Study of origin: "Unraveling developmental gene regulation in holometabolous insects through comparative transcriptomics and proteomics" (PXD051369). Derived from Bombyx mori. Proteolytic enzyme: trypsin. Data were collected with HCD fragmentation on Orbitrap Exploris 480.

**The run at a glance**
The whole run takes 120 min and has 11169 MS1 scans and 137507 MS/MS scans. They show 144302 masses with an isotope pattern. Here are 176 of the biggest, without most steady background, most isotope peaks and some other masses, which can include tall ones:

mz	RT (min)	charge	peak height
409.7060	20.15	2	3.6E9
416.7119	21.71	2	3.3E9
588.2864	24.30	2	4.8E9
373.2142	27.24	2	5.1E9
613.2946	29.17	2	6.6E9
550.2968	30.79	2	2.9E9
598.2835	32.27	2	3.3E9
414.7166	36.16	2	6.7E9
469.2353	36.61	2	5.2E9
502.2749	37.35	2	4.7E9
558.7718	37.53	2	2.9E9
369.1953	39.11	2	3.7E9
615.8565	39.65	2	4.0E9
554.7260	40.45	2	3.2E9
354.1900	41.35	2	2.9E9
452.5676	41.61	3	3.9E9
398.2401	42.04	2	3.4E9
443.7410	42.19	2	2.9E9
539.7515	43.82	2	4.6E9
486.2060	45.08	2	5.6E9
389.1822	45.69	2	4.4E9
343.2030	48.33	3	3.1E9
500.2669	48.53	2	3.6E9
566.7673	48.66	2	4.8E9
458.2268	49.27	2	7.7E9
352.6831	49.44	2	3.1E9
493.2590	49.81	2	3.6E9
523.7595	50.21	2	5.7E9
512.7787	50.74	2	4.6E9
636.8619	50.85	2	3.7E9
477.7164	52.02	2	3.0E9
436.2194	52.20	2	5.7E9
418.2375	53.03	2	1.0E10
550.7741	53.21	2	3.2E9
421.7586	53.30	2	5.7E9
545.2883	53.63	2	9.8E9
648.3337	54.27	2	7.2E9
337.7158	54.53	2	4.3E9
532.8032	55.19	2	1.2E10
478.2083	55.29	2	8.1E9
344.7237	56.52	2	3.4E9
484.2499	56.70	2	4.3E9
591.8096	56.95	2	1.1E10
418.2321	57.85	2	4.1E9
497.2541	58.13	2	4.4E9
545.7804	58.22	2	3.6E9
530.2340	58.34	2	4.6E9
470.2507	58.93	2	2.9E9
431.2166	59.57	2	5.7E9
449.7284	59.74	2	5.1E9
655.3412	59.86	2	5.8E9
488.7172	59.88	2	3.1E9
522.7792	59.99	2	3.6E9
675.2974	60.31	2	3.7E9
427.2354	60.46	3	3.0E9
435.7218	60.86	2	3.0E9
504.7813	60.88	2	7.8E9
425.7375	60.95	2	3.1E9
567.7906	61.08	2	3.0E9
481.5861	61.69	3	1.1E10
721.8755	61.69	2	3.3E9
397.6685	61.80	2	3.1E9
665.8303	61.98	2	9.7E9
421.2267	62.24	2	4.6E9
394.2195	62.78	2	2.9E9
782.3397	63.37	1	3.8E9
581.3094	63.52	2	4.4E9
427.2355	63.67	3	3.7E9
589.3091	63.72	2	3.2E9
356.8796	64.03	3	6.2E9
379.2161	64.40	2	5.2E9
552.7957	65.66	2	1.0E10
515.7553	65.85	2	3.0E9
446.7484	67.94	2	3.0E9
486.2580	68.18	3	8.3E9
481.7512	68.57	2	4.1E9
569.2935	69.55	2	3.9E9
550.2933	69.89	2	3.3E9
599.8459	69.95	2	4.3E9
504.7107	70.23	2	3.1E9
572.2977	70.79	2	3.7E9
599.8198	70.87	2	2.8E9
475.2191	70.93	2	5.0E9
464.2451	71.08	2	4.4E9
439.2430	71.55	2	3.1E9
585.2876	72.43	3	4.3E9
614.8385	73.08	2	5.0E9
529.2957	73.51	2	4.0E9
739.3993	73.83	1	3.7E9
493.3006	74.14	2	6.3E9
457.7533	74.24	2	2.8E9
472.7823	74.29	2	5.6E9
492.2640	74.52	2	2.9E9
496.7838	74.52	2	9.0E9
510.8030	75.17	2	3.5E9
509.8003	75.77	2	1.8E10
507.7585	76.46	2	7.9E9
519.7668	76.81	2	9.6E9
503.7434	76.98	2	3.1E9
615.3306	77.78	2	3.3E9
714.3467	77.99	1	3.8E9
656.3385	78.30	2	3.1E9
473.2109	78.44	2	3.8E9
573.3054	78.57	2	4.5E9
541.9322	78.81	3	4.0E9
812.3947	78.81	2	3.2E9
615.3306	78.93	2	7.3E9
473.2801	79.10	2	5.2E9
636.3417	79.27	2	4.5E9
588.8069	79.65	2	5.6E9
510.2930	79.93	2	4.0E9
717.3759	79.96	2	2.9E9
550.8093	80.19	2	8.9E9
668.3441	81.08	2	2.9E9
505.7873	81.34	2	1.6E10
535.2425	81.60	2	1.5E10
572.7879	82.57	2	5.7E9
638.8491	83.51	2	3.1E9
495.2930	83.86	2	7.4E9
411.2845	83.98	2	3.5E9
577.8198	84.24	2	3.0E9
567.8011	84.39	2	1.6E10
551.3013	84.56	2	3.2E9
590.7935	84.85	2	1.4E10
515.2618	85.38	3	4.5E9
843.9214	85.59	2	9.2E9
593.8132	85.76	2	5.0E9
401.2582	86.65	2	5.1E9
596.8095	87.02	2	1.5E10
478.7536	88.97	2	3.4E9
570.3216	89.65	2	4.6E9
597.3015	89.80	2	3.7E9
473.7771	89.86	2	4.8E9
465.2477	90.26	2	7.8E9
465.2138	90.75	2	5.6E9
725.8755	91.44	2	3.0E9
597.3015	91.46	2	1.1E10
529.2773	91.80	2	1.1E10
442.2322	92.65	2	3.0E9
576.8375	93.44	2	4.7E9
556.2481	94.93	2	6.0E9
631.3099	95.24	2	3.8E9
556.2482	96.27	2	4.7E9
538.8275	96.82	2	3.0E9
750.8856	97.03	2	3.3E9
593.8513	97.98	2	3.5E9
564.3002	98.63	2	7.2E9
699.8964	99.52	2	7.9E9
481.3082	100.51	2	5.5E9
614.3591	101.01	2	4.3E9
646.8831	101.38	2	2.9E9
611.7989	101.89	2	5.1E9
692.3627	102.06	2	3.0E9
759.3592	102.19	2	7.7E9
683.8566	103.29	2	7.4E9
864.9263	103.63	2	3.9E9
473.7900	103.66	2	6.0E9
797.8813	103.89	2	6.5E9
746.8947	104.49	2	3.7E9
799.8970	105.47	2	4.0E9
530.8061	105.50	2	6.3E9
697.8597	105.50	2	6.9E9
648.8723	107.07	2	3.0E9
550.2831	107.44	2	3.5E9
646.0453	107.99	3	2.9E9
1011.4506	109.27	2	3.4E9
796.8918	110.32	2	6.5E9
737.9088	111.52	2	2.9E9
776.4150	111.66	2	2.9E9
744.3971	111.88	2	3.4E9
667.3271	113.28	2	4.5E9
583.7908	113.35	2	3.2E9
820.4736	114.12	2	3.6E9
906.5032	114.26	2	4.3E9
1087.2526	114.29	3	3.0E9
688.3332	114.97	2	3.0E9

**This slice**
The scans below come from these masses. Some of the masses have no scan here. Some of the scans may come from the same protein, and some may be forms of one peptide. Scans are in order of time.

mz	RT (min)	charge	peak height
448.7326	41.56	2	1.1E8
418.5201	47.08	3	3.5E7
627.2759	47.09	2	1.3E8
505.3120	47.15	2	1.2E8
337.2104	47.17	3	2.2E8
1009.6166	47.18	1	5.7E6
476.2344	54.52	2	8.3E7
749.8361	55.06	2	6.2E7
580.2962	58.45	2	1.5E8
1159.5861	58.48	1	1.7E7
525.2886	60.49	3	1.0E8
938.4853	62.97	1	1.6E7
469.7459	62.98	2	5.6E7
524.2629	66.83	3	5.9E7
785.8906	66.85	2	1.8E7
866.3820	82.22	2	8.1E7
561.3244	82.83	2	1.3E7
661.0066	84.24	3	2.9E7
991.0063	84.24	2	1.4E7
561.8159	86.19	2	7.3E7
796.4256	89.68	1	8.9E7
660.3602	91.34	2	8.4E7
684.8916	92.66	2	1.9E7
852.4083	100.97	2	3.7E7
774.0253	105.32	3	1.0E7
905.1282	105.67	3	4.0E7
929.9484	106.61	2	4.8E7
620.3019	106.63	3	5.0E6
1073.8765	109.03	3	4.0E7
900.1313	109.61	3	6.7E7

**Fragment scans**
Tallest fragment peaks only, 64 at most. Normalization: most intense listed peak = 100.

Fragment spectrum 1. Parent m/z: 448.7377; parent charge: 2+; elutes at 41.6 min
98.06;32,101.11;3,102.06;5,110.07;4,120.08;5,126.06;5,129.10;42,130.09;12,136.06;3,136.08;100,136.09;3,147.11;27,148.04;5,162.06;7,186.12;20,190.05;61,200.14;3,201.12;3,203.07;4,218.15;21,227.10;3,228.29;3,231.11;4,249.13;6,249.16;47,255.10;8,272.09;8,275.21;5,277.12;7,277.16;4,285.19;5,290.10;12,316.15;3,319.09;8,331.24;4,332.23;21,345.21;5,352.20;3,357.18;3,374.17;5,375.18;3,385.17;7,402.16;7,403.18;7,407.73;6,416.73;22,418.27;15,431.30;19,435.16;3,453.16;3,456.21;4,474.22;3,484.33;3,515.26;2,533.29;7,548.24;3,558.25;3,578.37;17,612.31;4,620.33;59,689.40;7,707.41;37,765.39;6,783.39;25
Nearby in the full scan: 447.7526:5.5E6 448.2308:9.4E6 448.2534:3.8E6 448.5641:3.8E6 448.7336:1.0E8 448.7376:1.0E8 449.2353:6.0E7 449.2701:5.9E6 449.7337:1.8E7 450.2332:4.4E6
Peak identities: [(147.11, "y1"), (218.15, "y2"), (331.24, "y3"), (418.27, "y4"), (533.29, "y5"), (620.33, "y6"), (783.39, "y7"), (277.16, "b2"), (129.10, "y1-H2O"), (130.09, "y1-NH3"), (200.14, "y2-H2O"), (201.12, "y2-NH3"), (765.39, "y7-H2O"), (548.24, "b5-H2O"), (249.16, "a2"), (203.07, "internal SD"), (272.09, "internal SDS-H2O"), (290.10, "internal SDS"), (316.15, "internal DSL"), (403.18, "internal SDSL"), (453.16, "internal YSDS"), (101.11, "imm(K)"), (136.08, "imm(Y)")]
Assignment: LYSDSLAK
How sure: 0.90

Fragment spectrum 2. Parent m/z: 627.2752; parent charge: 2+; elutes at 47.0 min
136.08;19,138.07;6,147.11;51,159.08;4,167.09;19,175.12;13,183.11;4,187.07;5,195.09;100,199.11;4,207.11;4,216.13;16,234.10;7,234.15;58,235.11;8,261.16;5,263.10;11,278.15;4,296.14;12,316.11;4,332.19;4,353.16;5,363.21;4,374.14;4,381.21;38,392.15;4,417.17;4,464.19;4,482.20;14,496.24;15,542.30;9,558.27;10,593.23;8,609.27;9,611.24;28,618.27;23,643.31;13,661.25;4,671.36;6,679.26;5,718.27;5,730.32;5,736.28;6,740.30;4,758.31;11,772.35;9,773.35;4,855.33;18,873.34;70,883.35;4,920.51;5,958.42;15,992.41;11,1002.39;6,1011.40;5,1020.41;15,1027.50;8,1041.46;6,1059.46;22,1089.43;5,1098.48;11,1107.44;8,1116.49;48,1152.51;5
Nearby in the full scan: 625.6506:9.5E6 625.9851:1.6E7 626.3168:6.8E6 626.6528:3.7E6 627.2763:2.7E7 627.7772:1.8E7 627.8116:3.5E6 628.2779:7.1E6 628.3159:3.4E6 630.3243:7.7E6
Peak identities: [(147.11, "y1"), (234.15, "y2"), (381.21, "y3"), (496.24, "y4"), (643.31, "y5"), (772.35, "y6"), (958.42, "y8"), (1059.46, "y9"), (1116.49, "y10"), (195.09, "b2"), (296.14, "b3"), (353.16, "b4"), (482.20, "b5"), (611.24, "b6"), (758.31, "b7"), (873.34, "b8"), (1020.41, "b9"), (1107.44, "b10"), (216.13, "y2-H2O"), (363.21, "y3-H2O"), (1041.46, "y9-H2O"), (1098.48, "y10-H2O"), (464.19, "b5-H2O"), (593.23, "b6-H2O"), (740.30, "b7-H2O"), (855.33, "b8-H2O"), (1002.39, "b9-H2O"), (1089.43, "b10-H2O"), (167.09, "a2"), (730.32, "a7"), (992.41, "a9"), (618.27, "prec-H2O++"), (159.08, "internal GT"), (187.07, "internal GE"), (207.11, "internal FS-CO"), (235.11, "internal FS"), (263.10, "internal FD"), (316.11, "internal GEE"), (374.14, "internal EFD-H2O"), (392.15, "internal EFD"), (417.17, "internal TGEE")]
Assignment: HGTGEEFDFSK
How sure: 0.99

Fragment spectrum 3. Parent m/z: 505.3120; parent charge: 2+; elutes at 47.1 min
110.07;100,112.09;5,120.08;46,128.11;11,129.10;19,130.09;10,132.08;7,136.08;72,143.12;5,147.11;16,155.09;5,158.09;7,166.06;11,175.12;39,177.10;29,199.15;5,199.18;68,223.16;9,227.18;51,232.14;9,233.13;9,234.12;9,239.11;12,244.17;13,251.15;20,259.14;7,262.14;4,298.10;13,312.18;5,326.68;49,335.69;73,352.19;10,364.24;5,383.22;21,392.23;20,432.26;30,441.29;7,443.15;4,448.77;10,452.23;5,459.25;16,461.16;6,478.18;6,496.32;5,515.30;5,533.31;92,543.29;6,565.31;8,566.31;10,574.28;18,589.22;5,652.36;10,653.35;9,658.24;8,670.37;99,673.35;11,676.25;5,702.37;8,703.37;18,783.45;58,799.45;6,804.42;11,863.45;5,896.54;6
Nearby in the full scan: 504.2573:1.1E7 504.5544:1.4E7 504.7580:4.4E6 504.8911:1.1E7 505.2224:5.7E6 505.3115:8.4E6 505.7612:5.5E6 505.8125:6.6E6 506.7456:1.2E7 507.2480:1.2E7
Peak identities: [(175.12, "y1"), (432.26, "y4"), (533.31, "y5"), (670.37, "y6"), (335.69, "y6++"), (783.45, "y7"), (392.23, "y7++"), (896.54, "y8"), (448.77, "y8++"), (227.18, "b2"), (158.09, "y1-NH3"), (259.14, "y2-NH3"), (515.30, "y5-H2O"), (652.36, "y6-H2O"), (326.68, "y6-H2O++"), (383.22, "y7-H2O++"), (199.18, "a2"), (223.16, "internal IH-CO"), (239.11, "internal HT"), (251.15, "internal IH"), (364.24, "internal LIH"), (110.07, "imm(H)"), (112.09, "imm(R-NH3)")]
Assignment: LLIHTGVTR
How sure: 0.99
Likely interfering peptide: HC(cam)YQSYVDFHR/3 at m/z 504.55, with b2 298.10, y2 312.18, y3 459.25, b3 461.16, y4 574.28, b4 589.22, y5 673.35

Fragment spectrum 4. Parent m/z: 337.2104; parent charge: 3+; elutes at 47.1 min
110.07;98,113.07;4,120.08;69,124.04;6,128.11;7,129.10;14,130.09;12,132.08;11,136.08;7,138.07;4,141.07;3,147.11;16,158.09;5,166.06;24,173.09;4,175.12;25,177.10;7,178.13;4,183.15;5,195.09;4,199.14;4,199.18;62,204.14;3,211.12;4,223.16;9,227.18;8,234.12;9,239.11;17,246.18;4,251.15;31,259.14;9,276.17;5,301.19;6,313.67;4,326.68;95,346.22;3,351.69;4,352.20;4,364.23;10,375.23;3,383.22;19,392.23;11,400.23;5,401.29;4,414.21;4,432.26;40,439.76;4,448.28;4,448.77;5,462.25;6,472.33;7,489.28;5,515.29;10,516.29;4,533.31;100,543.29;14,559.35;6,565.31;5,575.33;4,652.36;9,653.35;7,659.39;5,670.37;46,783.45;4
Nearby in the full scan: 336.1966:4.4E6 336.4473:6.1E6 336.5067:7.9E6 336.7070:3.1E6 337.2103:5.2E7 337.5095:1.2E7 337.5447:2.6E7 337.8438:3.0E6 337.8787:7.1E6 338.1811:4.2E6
Same neutral mass as scan 3, in a different charge state and at about the same time. Shared peaks include scan 3's b2, y1, y4, y5, y6, y7, y7++ and y8++.
Peak identities: [(175.12, "y1"), (276.17, "y2"), (375.23, "y3"), (432.26, "y4"), (533.31, "y5"), (670.37, "y6"), (783.45, "y7"), (392.23, "y7++"), (448.77, "y8++"), (227.18, "b2"), (158.09, "y1-NH3"), (259.14, "y2-NH3"), (515.29, "y5-H2O"), (652.36, "y6-H2O"), (326.68, "y6-H2O++"), (383.22, "y7-H2O++"), (439.76, "y8-H2O++"), (199.18, "a2"), (211.12, "internal HT-CO"), (223.16, "internal IH-CO"), (239.11, "internal HT"), (251.15, "internal IH"), (364.23, "internal LIH"), (110.07, "imm(H)")]
Assignment: LLIHTGVTR
How sure: 0.99

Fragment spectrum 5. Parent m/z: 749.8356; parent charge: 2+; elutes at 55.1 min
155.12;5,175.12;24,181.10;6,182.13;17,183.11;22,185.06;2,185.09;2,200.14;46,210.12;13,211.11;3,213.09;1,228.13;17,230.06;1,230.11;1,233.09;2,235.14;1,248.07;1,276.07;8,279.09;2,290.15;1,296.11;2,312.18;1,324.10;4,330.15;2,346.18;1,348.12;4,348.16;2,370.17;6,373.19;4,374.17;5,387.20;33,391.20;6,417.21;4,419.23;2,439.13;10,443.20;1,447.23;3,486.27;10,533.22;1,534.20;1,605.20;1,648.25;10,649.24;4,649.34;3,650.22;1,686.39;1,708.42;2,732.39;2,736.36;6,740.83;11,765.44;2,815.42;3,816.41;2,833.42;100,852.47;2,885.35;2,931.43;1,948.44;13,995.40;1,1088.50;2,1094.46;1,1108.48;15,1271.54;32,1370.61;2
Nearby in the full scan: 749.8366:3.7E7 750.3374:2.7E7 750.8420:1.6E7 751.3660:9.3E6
Peak identities: [(175.12, "y1"), (290.15, "y2"), (387.20, "y3"), (486.27, "y4"), (649.34, "y5"), (736.36, "y6"), (833.42, "y7"), (417.21, "y7++"), (948.44, "y8"), (1108.48, "y9"), (1271.54, "y10"), (1370.61, "y11"), (228.13, "b2"), (391.20, "b3"), (370.17, "y3-NH3"), (210.12, "b2-H2O"), (211.11, "b2-NH3"), (373.19, "b3-H2O"), (374.17, "b3-NH3"), (533.22, "b4-H2O"), (534.20, "b4-NH3"), (648.25, "b5-H2O"), (995.40, "b8-H2O"), (1094.46, "b9-H2O"), (200.14, "a2"), (740.83, "prec-H2O++"), (185.09, "internal PS"), (213.09, "internal DP"), (248.07, "internal C(cam)D-CO"), (276.07, "internal C(cam)D"), (296.11, "internal YC(cam)-CO"), (324.10, "internal YC(cam)"), (330.15, "internal PSY-H2O"), (348.16, "internal PSY"), (439.13, "internal YC(cam)D"), (447.23, "internal PSYV")]
Assignment: QVYC(cam)DPSYVPDR
How sure: 0.99

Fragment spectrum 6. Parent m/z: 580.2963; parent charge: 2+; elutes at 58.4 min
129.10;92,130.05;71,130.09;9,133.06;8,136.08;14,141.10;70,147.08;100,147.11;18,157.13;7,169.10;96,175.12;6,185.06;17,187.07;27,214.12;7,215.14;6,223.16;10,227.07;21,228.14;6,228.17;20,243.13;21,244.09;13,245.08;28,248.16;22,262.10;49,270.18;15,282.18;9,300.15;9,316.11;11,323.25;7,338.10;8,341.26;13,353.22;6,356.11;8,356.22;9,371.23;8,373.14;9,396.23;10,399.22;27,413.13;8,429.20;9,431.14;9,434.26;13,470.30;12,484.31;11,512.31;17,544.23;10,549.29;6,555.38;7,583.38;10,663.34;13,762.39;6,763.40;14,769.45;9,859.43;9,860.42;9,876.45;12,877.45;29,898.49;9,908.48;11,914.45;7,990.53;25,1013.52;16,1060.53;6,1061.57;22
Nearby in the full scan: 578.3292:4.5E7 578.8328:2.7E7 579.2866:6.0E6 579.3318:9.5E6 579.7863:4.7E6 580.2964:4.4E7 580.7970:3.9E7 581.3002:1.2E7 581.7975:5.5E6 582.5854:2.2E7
Peak identities: [(147.08, "y1"), (262.10, "y2"), (1060.53, "y9"), (228.17, "b2"), (341.26, "b3"), (470.30, "b4"), (583.38, "b5"), (769.45, "b7"), (898.49, "b8"), (1013.52, "b9"), (130.05, "y1-NH3"), (244.09, "y2-H2O"), (245.08, "y2-NH3"), (373.14, "y3-H2O"), (323.25, "b3-H2O"), (555.38, "a5"), (300.15, "internal ELG"), (316.11, "internal GEE"), (353.22, "internal KLE-H2O"), (356.22, "internal LEL"), (371.23, "internal KLE"), (429.20, "internal ELGE"), (431.14, "internal GEED"), (484.31, "internal KLEL")]
Assignment: VKLELGEEDQ
How sure: 0.99

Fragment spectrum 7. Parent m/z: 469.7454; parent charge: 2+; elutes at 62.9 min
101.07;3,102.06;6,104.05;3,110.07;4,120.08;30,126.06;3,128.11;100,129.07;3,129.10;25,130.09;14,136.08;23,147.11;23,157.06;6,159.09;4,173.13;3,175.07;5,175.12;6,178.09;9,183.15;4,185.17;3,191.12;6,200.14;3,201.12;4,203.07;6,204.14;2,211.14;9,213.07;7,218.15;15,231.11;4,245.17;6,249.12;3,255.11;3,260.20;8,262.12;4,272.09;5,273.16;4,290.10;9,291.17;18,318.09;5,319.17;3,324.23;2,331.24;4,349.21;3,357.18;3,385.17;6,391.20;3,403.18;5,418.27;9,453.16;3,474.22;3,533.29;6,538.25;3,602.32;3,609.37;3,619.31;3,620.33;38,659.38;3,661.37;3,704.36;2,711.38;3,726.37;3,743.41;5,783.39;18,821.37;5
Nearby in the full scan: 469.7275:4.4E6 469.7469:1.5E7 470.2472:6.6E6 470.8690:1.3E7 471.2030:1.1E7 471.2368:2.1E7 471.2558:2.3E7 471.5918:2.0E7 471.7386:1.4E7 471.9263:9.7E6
Relative to scan 1, this peptide measures about 42.02 Da heavier. Recurring here: scan 1's y1, y2, y3, y4, y5, y6 and y7. Shifted by that mass: scan 1's b2 to 319.17.
Peak identities: [(147.11, "y1"), (218.15, "y2"), (331.24, "y3"), (418.27, "y4"), (533.29, "y5"), (620.33, "y6"), (783.39, "y7"), (319.17, "b2"), (129.10, "y1-H2O"), (130.09, "y1-NH3"), (200.14, "y2-H2O"), (201.12, "y2-NH3"), (602.32, "y6-H2O"), (128.11, "a1"), (291.17, "a2"), (175.07, "internal SD-CO"), (203.07, "internal SD"), (272.09, "internal SDS-H2O"), (290.10, "internal SDS"), (403.18, "internal SDSL"), (453.16, "internal YSDS"), (136.08, "imm(Y)")]
Assignment: (ac)-LYSDSLAK
How sure: 0.85

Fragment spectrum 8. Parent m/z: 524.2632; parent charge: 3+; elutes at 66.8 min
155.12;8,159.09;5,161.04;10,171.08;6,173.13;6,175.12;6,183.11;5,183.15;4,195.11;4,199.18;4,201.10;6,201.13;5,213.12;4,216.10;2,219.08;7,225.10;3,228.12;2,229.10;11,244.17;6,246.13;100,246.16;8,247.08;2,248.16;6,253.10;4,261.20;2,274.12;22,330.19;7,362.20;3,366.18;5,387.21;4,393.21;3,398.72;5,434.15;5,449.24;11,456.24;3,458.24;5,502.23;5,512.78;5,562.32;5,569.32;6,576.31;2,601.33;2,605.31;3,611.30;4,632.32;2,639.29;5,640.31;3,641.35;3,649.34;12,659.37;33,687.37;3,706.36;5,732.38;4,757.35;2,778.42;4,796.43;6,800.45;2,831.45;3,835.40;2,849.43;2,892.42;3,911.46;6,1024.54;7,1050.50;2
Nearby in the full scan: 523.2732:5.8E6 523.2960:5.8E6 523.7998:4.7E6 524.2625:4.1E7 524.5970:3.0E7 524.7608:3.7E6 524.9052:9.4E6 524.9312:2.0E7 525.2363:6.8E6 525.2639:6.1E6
Peak identities: [(248.16, "y2"), (362.20, "y3"), (449.24, "y4"), (562.32, "y5"), (659.37, "y6"), (330.19, "y6++"), (796.43, "y7"), (398.72, "y7++"), (911.46, "y8"), (456.24, "y8++"), (1024.54, "y9"), (512.78, "y9++"), (569.32, "y10++"), (649.34, "y11++"), (274.12, "b2"), (434.15, "b3"), (778.42, "y7-H2O"), (246.13, "a2"), (216.10, "internal NT"), (225.10, "internal DH-CO"), (253.10, "internal DH"), (366.18, "internal LDH"), (387.21, "internal IC(cam)L"), (502.23, "internal C(cam)LLD")]
Assignment: C(cam)IC(cam)LLDHPISNTK
How sure: 0.99

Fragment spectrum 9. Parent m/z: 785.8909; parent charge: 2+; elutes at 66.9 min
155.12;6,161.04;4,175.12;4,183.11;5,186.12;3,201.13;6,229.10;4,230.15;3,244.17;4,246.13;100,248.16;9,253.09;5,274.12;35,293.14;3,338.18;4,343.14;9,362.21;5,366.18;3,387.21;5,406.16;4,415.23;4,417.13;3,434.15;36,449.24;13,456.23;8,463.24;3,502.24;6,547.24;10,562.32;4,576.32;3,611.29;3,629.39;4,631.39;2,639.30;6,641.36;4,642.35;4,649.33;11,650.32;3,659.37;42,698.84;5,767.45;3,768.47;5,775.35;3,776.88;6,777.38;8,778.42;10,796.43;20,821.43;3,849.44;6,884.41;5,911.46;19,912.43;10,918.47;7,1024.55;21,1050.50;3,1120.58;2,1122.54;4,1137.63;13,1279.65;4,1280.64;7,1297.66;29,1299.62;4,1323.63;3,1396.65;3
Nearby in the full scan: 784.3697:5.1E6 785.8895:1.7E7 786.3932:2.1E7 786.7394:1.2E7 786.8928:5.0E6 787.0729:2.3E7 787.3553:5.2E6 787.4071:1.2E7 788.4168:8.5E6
Same neutral mass as scan 8, at another charge and at about the same time. Shared peaks include scan 8's y4, y5, y6, y7, y8, y8++, y9 and y11++.
Peak identities: [(248.16, "y2"), (362.21, "y3"), (449.24, "y4"), (562.32, "y5"), (659.37, "y6"), (796.43, "y7"), (911.46, "y8"), (456.23, "y8++"), (1024.55, "y9"), (1137.63, "y10"), (1297.66, "y11"), (649.33, "y11++"), (274.12, "b2"), (434.15, "b3"), (547.24, "b4"), (775.35, "b6"), (1122.54, "b9"), (1323.63, "b11"), (230.15, "y2-H2O"), (641.36, "y6-H2O"), (642.35, "y6-NH3"), (778.42, "y7-H2O"), (1279.65, "y11-H2O"), (1280.64, "y11-NH3"), (246.13, "a2"), (406.16, "a3"), (777.38, "prec-NH3++"), (183.11, "internal IS-H2O"), (201.13, "internal IS"), (253.09, "internal DH"), (366.18, "internal LDH"), (387.21, "internal IC(cam)L"), (502.24, "internal C(cam)LLD")]
Assignment: C(cam)IC(cam)LLDHPISNTK
How sure: 0.99

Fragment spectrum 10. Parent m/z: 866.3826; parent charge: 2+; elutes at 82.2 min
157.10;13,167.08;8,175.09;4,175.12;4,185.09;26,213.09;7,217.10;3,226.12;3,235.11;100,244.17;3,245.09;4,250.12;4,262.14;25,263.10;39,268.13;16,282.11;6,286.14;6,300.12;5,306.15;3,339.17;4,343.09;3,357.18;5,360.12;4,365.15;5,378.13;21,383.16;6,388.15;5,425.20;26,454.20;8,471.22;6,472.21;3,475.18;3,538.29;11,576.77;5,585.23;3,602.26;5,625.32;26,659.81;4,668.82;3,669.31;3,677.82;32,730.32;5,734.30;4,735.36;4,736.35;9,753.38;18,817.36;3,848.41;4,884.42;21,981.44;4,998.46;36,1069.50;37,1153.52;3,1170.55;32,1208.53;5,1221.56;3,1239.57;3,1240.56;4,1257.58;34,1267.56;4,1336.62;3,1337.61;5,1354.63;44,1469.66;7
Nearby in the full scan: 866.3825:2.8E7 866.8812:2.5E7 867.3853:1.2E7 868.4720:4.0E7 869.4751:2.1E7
Peak identities: [(262.14, "y2"), (425.20, "y3"), (538.29, "y4"), (625.32, "y5"), (753.38, "y6"), (884.42, "y7"), (998.46, "y8"), (1069.50, "y9"), (1170.55, "y10"), (1257.58, "y11"), (1354.63, "y12"), (677.82, "y12++"), (1469.66, "y13"), (263.10, "b2"), (378.13, "b3"), (475.18, "b4"), (734.30, "b7"), (735.36, "y6-H2O"), (736.35, "y6-NH3"), (981.44, "y8-NH3"), (1153.52, "y10-NH3"), (576.77, "y10-H2O++"), (1239.57, "y11-H2O"), (1240.56, "y11-NH3"), (1336.62, "y12-H2O"), (1337.61, "y12-NH3"), (668.82, "y12-H2O++"), (669.31, "y12-NH3++"), (245.09, "b2-H2O"), (360.12, "b3-H2O"), (235.11, "a2"), (157.10, "internal PS-CO"), (167.08, "internal PS-H2O"), (185.09, "internal PS"), (213.09, "internal DP"), (268.13, "internal PST-H2O"), (282.11, "internal DPS-H2O"), (286.14, "internal PST"), (300.12, "internal DPS"), (357.18, "internal PSTA"), (471.22, "internal PSTAN"), (602.26, "internal PSTANM")]
Assignment: DFDPSTANMQSLYDK
How sure: 0.99

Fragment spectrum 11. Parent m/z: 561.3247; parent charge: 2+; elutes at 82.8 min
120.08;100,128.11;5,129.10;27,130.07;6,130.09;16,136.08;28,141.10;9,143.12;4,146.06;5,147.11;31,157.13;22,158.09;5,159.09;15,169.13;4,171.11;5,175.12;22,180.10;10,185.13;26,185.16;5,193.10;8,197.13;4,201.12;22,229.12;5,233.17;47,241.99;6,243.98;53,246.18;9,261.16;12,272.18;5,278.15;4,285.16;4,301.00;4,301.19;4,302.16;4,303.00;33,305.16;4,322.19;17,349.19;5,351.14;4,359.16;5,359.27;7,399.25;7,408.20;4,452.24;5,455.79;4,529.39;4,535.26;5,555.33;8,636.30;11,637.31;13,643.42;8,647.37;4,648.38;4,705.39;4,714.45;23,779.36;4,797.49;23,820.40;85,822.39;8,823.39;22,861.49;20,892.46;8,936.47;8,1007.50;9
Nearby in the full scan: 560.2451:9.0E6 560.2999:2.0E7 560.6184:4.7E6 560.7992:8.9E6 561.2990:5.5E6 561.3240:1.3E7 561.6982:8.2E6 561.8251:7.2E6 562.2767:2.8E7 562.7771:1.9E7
Peak identities: [(147.11, "y1"), (246.18, "y2"), (359.27, "y3"), (643.42, "y6"), (714.45, "y7"), (861.49, "y8"), (261.16, "b2"), (408.20, "b3"), (129.10, "y1-H2O"), (130.09, "y1-NH3"), (797.49, "y8-CH4SO"), (233.17, "a2"), (285.16, "internal NGL"), (120.08, "imm(F)")]
Assignment: FLM(ox)ANGLLVK
How sure: 0.99
Likely interfering peptide: IAIWTADAMK/2 at m/z 560.30, with b2 185.13, y2 278.15, y3 349.19, y5 535.26, y6 636.30, y7 822.39

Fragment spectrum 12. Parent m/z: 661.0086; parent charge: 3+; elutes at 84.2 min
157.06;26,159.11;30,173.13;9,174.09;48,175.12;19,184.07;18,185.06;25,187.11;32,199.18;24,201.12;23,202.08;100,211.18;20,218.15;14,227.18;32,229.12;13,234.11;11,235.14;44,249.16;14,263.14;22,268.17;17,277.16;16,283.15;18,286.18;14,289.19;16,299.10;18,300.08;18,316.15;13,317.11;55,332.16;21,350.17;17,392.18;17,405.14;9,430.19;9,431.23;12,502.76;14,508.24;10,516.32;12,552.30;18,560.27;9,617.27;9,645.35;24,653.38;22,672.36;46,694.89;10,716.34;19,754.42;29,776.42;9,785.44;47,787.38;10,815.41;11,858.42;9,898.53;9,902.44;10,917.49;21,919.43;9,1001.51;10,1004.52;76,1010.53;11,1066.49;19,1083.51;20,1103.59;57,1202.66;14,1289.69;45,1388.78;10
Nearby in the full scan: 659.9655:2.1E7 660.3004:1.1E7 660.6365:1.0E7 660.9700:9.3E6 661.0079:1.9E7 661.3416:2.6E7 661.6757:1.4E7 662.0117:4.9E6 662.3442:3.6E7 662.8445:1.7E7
Peak identities: [(218.15, "y2"), (289.19, "y3"), (516.32, "y5"), (653.38, "y6"), (754.42, "y7"), (917.49, "y8"), (1004.52, "y9"), (502.76, "y9++"), (1103.59, "y10"), (552.30, "y10++"), (1202.66, "y11"), (1289.69, "y12"), (645.35, "y12++"), (1388.78, "y13"), (694.89, "y13++"), (776.42, "y14++"), (202.08, "b2"), (317.11, "b3"), (430.19, "b4"), (201.12, "y2-NH3"), (184.07, "b2-H2O"), (185.06, "b2-NH3"), (299.10, "b3-H2O"), (300.08, "b3-NH3"), (174.09, "a2"), (159.11, "internal VS-CO"), (187.11, "internal VS"), (229.12, "internal DI"), (235.14, "internal YV-CO"), (249.16, "internal IY-CO"), (263.14, "internal YV"), (268.17, "internal VSV-H2O"), (277.16, "internal IY"), (286.18, "internal VSV"), (316.15, "internal SDI"), (332.16, "internal YVS-H2O"), (350.17, "internal YVS"), (392.18, "internal DIY")]
Assignment: NSDIYVSVVSYTHQVAAK
How sure: 0.99

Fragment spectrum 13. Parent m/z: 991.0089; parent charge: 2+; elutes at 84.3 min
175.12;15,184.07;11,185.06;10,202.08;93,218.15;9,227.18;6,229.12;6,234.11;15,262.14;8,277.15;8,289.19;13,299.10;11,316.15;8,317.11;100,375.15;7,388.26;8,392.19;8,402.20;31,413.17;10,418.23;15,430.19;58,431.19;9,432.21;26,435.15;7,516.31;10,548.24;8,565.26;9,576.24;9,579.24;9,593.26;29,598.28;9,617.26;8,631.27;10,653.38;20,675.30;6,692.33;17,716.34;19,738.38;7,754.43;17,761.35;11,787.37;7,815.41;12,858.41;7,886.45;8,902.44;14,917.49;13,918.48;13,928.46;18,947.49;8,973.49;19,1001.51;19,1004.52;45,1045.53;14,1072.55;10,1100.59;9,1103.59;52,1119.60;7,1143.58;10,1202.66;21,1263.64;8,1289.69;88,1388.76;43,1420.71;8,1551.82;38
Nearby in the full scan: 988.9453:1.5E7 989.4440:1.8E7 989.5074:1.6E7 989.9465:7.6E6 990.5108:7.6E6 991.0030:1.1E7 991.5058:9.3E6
Same neutral mass as scan 12, in a different charge state and at about the same time. Recurring here: scan 12's y6, y7, y8, y9, y10, y11, y12 and y13.
Peak identities: [(218.15, "y2"), (289.19, "y3"), (388.26, "y4"), (516.31, "y5"), (653.38, "y6"), (754.43, "y7"), (917.49, "y8"), (1004.52, "y9"), (1103.59, "y10"), (1202.66, "y11"), (1289.69, "y12"), (1388.76, "y13"), (1551.82, "y14"), (202.08, "b2"), (317.11, "b3"), (430.19, "b4"), (593.26, "b5"), (692.33, "b6"), (184.07, "b2-H2O"), (185.06, "b2-NH3"), (299.10, "b3-H2O"), (413.17, "b4-NH3"), (576.24, "b5-NH3"), (675.30, "b6-NH3"), (761.35, "b7-H2O"), (402.20, "a4"), (565.26, "a5"), (229.12, "internal DI"), (277.15, "internal IY"), (316.15, "internal SDI")]
Assignment: NSDIYVSVVSYTHQVAAK
How sure: 0.99

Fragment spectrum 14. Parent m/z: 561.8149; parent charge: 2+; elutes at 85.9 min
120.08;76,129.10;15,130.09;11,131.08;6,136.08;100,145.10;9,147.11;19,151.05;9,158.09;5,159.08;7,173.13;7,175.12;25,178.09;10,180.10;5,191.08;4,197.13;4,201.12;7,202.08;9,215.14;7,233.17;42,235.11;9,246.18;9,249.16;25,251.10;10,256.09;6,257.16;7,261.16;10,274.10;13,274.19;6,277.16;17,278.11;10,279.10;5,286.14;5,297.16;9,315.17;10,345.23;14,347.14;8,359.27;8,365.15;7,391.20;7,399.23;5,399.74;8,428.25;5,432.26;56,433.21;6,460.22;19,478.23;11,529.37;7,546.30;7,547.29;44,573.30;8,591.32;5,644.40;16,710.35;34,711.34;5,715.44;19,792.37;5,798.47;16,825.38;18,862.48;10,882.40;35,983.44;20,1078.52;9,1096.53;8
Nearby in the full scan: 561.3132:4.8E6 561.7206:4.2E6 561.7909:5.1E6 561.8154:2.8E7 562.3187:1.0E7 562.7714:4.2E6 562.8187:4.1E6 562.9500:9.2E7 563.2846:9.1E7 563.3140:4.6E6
Compared with scan 11, the neutral mass is about 0.98 Da heavier. Recurring here: that scan's b2, y1, y2 and y3. Shifted by that mass: scan 11's y6 to 644.40, y7 to 715.44, y8 to 862.48.
Peak identities: [(147.11, "y1"), (246.18, "y2"), (359.27, "y3"), (529.37, "y5"), (644.40, "y6"), (715.44, "y7"), (862.48, "y8"), (261.16, "b2"), (129.10, "y1-H2O"), (130.09, "y1-NH3"), (798.47, "y8-CH4SO"), (233.17, "a2"), (286.14, "internal N(deam)GL"), (399.23, "internal N(deam)GLL"), (120.08, "imm(F)")]
Assignment: FLM(ox)AN(deam)GLLVK
How sure: 0.95

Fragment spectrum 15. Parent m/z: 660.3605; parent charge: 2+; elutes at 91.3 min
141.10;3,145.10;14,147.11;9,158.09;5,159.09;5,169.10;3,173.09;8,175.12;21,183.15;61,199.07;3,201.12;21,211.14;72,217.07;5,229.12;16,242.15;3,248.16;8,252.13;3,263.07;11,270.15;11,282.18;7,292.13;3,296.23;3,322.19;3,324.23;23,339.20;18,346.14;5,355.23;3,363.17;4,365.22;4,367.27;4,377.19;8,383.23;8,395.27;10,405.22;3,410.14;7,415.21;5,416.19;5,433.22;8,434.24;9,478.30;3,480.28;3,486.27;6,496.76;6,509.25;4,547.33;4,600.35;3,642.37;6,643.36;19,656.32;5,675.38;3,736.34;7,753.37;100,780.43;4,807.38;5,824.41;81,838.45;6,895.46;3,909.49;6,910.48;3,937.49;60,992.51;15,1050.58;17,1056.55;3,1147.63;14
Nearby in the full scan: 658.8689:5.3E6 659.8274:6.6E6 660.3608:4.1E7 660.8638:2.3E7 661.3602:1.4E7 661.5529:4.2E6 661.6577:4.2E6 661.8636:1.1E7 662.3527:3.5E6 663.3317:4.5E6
Peak identities: no assignments
Assignment: unidentified

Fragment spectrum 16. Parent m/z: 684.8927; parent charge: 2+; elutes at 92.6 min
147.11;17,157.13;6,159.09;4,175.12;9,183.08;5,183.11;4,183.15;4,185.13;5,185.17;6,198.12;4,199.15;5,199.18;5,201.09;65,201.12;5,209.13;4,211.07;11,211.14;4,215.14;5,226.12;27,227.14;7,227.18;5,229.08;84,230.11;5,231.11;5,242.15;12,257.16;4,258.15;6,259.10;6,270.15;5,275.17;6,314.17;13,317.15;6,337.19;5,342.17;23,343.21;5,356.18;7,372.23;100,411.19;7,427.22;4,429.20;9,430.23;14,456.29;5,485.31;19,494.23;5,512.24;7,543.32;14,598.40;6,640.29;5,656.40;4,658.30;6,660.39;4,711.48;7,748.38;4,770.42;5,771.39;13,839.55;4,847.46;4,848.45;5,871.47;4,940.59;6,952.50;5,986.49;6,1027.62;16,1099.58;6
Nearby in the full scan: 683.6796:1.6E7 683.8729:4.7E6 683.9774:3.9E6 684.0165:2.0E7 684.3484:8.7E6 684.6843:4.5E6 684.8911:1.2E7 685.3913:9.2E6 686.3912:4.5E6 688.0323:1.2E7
Peak identities: [(147.11, "y1"), (275.17, "y2"), (372.23, "y3"), (485.31, "y4"), (598.40, "y5"), (711.48, "y6"), (839.55, "y7"), (940.59, "y8"), (1027.62, "y9"), (229.08, "b2"), (342.17, "b3"), (429.20, "b4"), (658.30, "b6"), (771.39, "b7"), (257.16, "y2-H2O"), (258.15, "y2-NH3"), (211.07, "b2-H2O"), (411.19, "b4-H2O"), (512.24, "b5-H2O"), (640.29, "b6-H2O"), (201.09, "a2"), (314.17, "a3"), (157.13, "internal AL-CO"), (183.15, "internal IP-CO"), (185.13, "internal AL"), (198.12, "internal PQ-CO"), (199.18, "internal II-CO"), (211.14, "internal IP"), (226.12, "internal PQ"), (227.18, "internal II"), (230.11, "internal TQ"), (242.15, "internal QI"), (317.15, "internal STQ"), (430.23, "internal LSTQ"), (456.29, "internal TQII")]
Assignment: (ac)-DALSTQIIIPQK
How sure: 0.85

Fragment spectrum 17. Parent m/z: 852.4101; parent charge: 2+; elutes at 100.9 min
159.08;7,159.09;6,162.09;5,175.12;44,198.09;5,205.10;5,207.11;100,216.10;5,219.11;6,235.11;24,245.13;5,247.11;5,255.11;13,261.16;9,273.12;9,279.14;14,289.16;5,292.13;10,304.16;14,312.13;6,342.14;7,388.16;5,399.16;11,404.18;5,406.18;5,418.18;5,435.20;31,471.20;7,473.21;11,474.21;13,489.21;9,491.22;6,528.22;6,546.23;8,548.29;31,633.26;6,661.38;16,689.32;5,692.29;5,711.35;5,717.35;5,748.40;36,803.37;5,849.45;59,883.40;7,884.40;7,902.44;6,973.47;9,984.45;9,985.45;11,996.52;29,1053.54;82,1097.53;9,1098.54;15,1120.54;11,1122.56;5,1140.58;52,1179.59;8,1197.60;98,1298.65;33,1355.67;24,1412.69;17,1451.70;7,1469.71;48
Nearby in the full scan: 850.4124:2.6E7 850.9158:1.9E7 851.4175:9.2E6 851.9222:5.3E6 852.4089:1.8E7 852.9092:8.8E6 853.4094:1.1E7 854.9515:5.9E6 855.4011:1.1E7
Peak identities: no assignments
Assignment: none found

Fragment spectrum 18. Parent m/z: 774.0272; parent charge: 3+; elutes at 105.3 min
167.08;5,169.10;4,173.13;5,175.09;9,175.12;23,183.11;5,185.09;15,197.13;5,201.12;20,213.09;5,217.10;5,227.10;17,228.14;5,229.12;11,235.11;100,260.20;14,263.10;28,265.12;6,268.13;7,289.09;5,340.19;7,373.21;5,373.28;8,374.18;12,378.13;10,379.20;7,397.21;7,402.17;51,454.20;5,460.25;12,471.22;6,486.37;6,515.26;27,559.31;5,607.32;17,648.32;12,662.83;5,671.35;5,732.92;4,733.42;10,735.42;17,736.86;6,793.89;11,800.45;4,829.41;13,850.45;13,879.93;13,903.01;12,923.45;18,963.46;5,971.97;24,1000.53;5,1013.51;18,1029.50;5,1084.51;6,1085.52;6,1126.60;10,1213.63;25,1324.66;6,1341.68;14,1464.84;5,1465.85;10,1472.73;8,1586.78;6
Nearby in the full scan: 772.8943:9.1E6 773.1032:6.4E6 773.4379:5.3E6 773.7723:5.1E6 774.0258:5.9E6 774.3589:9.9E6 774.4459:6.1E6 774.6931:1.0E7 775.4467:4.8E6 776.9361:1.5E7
Against scan 10, the neutral mass is about 588.31 Da heavier. The peaks in common include scan 10's b2 and b3. Shifted by that mass: scan 10's y2 to 850.45 (y7 here), y3 to 1013.51 (y8 here), y4 to 1126.60 (y9 here), y5 to 1213.63 (y10 here), y6 to 1341.68 (y11 here).
Peak identities: [(175.12, "y1"), (460.25, "y4"), (607.32, "y5"), (735.42, "y6"), (850.45, "y7"), (1013.51, "y8"), (1126.60, "y9"), (1213.63, "y10"), (1341.68, "y11"), (671.35, "y11++"), (1472.73, "y12"), (736.86, "y12++"), (1586.78, "y13"), (793.89, "y13++"), (829.41, "y14++"), (879.93, "y15++"), (923.45, "y16++"), (971.97, "y17++"), (648.32, "y17+++"), (263.10, "b2"), (378.13, "b3"), (1324.66, "y11-NH3"), (662.83, "y11-NH3++"), (963.46, "y17-NH3++"), (235.11, "a2"), (167.08, "internal PS-H2O"), (173.13, "internal SL-CO"), (183.11, "internal SL-H2O"), (185.09, "internal PS"), (201.12, "internal SL"), (213.09, "internal DP"), (229.12, "internal LD"), (471.22, "internal PSTAN")]
Assignment: DFDPSTANMQSLYDKFGLDR
How sure: 0.99

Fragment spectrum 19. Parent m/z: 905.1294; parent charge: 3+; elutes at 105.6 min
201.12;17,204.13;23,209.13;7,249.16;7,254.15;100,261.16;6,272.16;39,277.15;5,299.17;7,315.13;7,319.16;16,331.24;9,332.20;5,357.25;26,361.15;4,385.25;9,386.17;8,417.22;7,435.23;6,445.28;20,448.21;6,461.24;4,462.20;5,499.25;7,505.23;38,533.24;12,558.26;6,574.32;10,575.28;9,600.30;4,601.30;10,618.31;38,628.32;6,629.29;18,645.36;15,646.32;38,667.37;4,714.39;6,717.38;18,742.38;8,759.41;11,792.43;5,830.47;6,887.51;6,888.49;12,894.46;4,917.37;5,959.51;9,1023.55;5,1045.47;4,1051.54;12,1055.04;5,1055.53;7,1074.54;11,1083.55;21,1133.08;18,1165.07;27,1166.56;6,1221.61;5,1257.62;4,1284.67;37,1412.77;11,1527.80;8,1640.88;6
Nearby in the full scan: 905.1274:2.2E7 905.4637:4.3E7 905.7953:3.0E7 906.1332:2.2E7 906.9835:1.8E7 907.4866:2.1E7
Peak identities: [(204.13, "y2"), (319.16, "y3"), (448.21, "y4"), (505.23, "y5"), (618.31, "y6"), (717.38, "y7"), (830.47, "y8"), (959.51, "y9"), (1074.54, "y10"), (1284.67, "y12"), (1412.77, "y13"), (1527.80, "y14"), (1640.88, "y15"), (894.46, "y16++"), (1083.55, "y20++"), (1165.07, "y21++"), (1221.61, "y22++"), (201.12, "b2"), (272.16, "b3"), (385.25, "b4"), (600.30, "y6-H2O"), (1051.54, "y20-CH4SO++"), (1133.08, "y21-CH4SO++"), (254.15, "b3-H2O"), (357.25, "a4"), (249.16, "internal IY-CO"), (277.15, "internal IY"), (435.23, "internal SAIY"), (667.37, "internal PIDEIV")]
Assignment: LSAIYGGTYM(ox)LDKPIDEIVLGEDGK
How sure: 0.99

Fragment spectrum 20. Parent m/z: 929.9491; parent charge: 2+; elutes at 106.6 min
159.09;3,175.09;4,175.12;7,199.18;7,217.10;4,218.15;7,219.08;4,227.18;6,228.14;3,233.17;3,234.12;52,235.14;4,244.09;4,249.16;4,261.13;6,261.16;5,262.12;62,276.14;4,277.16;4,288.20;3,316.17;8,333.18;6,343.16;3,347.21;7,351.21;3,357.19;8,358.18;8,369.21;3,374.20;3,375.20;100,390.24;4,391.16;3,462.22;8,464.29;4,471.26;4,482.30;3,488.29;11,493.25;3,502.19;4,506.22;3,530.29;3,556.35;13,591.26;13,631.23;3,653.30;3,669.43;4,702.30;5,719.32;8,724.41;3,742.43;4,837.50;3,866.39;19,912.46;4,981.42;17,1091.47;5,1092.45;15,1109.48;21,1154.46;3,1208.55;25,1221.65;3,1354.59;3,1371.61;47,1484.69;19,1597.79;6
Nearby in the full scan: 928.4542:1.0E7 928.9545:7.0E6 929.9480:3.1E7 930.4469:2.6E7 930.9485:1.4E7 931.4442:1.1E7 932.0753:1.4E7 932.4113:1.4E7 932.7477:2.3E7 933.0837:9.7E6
Peak identities: [(218.15, "y2"), (333.18, "y3"), (462.22, "y4"), (591.26, "y5"), (719.32, "y6"), (866.39, "y7"), (981.42, "y8"), (1109.48, "y9"), (1208.55, "y10"), (1371.61, "y11"), (1484.69, "y12"), (1597.79, "y13"), (262.12, "b2"), (375.20, "b3"), (488.29, "b4"), (702.30, "y6-NH3"), (1091.47, "y9-H2O"), (1092.45, "y9-NH3"), (1354.59, "y11-NH3"), (357.19, "b3-H2O"), (358.18, "b3-NH3"), (471.26, "b4-NH3"), (234.12, "a2"), (347.21, "a3"), (199.18, "internal LI-CO"), (227.18, "internal LI"), (228.14, "internal VQ"), (233.17, "internal FL-CO"), (244.09, "internal QD"), (249.16, "internal IY-CO"), (261.16, "internal FL"), (276.14, "internal FQ"), (277.16, "internal IY"), (343.16, "internal VQD"), (390.24, "internal LIY"), (391.16, "internal QDF"), (506.22, "internal YVQD")]
Assignment: NFLIYVQDFQEEDAK
How sure: 0.99

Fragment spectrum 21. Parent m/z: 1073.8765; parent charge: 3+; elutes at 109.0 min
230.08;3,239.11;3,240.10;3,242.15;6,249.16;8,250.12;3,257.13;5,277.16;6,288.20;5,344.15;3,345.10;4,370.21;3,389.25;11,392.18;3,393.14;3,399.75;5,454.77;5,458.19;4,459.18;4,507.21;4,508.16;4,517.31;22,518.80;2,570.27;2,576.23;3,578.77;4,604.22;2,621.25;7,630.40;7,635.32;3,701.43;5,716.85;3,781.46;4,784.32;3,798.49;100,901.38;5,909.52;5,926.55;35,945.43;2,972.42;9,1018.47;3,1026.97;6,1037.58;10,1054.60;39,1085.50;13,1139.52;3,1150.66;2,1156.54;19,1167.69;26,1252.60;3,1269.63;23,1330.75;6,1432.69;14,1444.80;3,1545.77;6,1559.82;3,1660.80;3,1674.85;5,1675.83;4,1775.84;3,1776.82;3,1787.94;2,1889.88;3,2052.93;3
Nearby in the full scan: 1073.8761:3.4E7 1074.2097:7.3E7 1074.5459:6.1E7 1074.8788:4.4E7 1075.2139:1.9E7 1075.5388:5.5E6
Peak identities: [(288.20, "y2"), (389.25, "y3"), (517.31, "y4"), (630.40, "y5"), (701.43, "y6"), (798.49, "y7"), (399.75, "y7++"), (926.55, "y8"), (1054.60, "y9"), (1167.69, "y10"), (1330.75, "y11"), (1444.80, "y12"), (1559.82, "y13"), (1674.85, "y14"), (1787.94, "y15"), (459.18, "b4"), (901.38, "b8"), (972.42, "b9"), (1085.50, "b10"), (1156.54, "b11"), (578.77, "b11++"), (1269.63, "b12"), (635.32, "b12++"), (1432.69, "b13"), (716.85, "b13++"), (1545.77, "b14"), (1660.80, "b15"), (1775.84, "b16"), (1889.88, "b17"), (945.43, "b17++"), (2052.93, "b18"), (1026.97, "b18++"), (781.46, "y7-NH3"), (909.52, "y8-NH3"), (454.77, "y8-H2O++"), (1037.58, "y9-NH3"), (518.80, "y9-H2O++"), (1150.66, "y10-NH3"), (1139.52, "b11-NH3"), (570.27, "b11-NH3++"), (1252.60, "b12-NH3"), (1018.47, "b18-NH3++"), (230.08, "internal DN"), (242.15, "internal LQ"), (249.16, "internal LY-CO"), (257.13, "internal QQ"), (277.16, "internal LY"), (345.10, "internal DDN"), (370.21, "internal LQQ"), (392.18, "internal YLD"), (393.14, "internal DNY"), (458.19, "internal LDDN"), (507.21, "internal YLDD")]
Assignment: NTQDFTGHALALYLDDNYLQQPAIQTIR
How sure: 0.99

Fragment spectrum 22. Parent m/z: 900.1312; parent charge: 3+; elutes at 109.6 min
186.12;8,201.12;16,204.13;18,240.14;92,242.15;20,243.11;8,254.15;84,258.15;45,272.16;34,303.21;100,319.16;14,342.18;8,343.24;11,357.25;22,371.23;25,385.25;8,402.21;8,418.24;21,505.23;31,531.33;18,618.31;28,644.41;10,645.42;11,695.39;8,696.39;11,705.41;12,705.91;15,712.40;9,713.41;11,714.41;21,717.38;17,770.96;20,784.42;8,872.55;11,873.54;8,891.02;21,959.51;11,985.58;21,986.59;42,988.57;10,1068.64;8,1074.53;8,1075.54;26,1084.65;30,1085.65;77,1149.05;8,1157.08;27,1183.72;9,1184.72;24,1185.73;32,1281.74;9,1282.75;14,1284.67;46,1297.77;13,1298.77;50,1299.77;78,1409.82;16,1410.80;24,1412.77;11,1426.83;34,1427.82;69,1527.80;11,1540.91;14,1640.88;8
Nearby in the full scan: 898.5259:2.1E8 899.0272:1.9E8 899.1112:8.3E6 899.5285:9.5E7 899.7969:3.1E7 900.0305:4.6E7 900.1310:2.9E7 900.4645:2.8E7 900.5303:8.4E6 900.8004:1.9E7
Peak identities: [(204.13, "y2"), (319.16, "y3"), (505.23, "y5"), (618.31, "y6"), (717.38, "y7"), (959.51, "y9"), (1074.53, "y10"), (1284.67, "y12"), (1412.77, "y13"), (1527.80, "y14"), (1640.88, "y15"), (1075.54, "y20++"), (1157.08, "y21++"), (201.12, "b2"), (272.16, "b3"), (385.25, "b4"), (186.12, "y2-H2O"), (254.15, "b3-H2O"), (357.25, "a4")]
Assignment: LSAIYGGTYMLDKPIDEIVLGEDGK with an M+1 precursor
How sure: 0.99

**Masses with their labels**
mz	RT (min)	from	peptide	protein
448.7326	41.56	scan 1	LYSDSLAK	Rab GDP dissociation inhibitor (A0A8R2ANU0)
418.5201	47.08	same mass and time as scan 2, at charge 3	HGTGEEFDFSK	Rab GDP dissociation inhibitor (A0A8R2ANU0)
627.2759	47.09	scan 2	HGTGEEFDFSK	Rab GDP dissociation inhibitor (A0A8R2ANU0)
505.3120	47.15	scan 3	LLIHTGVTR	Rab GDP dissociation inhibitor (A0A8R2ANU0)
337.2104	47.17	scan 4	LLIHTGVTR	Rab GDP dissociation inhibitor (A0A8R2ANU0)
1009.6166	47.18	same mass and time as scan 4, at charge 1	LLIHTGVTR	Rab GDP dissociation inhibitor (A0A8R2ANU0)
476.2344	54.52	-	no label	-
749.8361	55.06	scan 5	QVYC(cam)DPSYVPDR	Rab GDP dissociation inhibitor (A0A8R2ANU0)
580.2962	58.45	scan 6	VKLELGEEDQ	Rab GDP dissociation inhibitor (A0A8R2ANU0)
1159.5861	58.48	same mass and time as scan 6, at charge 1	VKLELGEEDQ	Rab GDP dissociation inhibitor (A0A8R2ANU0)
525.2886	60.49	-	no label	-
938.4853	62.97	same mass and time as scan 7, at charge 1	(ac)-LYSDSLAK	Rab GDP dissociation inhibitor (A0A8R2ANU0)
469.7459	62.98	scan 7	(ac)-LYSDSLAK	Rab GDP dissociation inhibitor (A0A8R2ANU0)
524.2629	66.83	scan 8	C(cam)IC(cam)LLDHPISNTK	Rab GDP dissociation inhibitor (A0A8R2ANU0)
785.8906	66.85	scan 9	C(cam)IC(cam)LLDHPISNTK	Rab GDP dissociation inhibitor (A0A8R2ANU0)
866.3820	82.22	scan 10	DFDPSTANMQSLYDK	Rab GDP dissociation inhibitor (A0A8R2ANU0)
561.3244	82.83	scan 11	FLM(ox)ANGLLVK	Rab GDP dissociation inhibitor (A0A8R2ANU0)
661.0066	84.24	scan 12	NSDIYVSVVSYTHQVAAK	Rab GDP dissociation inhibitor (A0A8R2ANU0)
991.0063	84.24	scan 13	NSDIYVSVVSYTHQVAAK	Rab GDP dissociation inhibitor (A0A8R2ANU0)
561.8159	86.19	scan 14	FLM(ox)AN(deam)GLLVK	Rab GDP dissociation inhibitor (A0A8R2ANU0)
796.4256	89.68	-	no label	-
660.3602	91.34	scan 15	no label	-
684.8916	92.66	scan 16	(ac)-DALSTQIIIPQK	Rab GDP dissociation inhibitor (A0A8R2ANU0)
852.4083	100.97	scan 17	no label	-
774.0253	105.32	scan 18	DFDPSTANMQSLYDKFGLDR	Rab GDP dissociation inhibitor (A0A8R2ANU0)
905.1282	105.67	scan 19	LSAIYGGTYM(ox)LDKPIDEIVLGEDGK	Rab GDP dissociation inhibitor (A0A8R2ANU0)
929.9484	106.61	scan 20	NFLIYVQDFQEEDAK	Rab GDP dissociation inhibitor (A0A8R2ANU0)
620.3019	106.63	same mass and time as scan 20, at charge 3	NFLIYVQDFQEEDAK	Rab GDP dissociation inhibitor (A0A8R2ANU0)
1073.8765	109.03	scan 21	NTQDFTGHALALYLDDNYLQQPAIQTIR	Rab GDP dissociation inhibitor (A0A8R2ANU0)
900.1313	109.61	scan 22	LSAIYGGTYMLDKPIDEIVLGEDGK with an M+1 precursor	Rab GDP dissociation inhibitor (A0A8R2ANU0)

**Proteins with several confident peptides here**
- Scans 1, 2, 3, 4, 5, 6, 7, 8, 9, 10, 11, 12, 13, 14, 16, 18, 19, 20, 21 and 22: 14 peptides of Rab GDP dissociation inhibitor (101738804, A0A8R2ANU0). These scans cover residues 79-97, 141-155, 159-206, 210-217, 240-264, 279-290, 300-324, 329-346 and 423-443 of its 443 residues.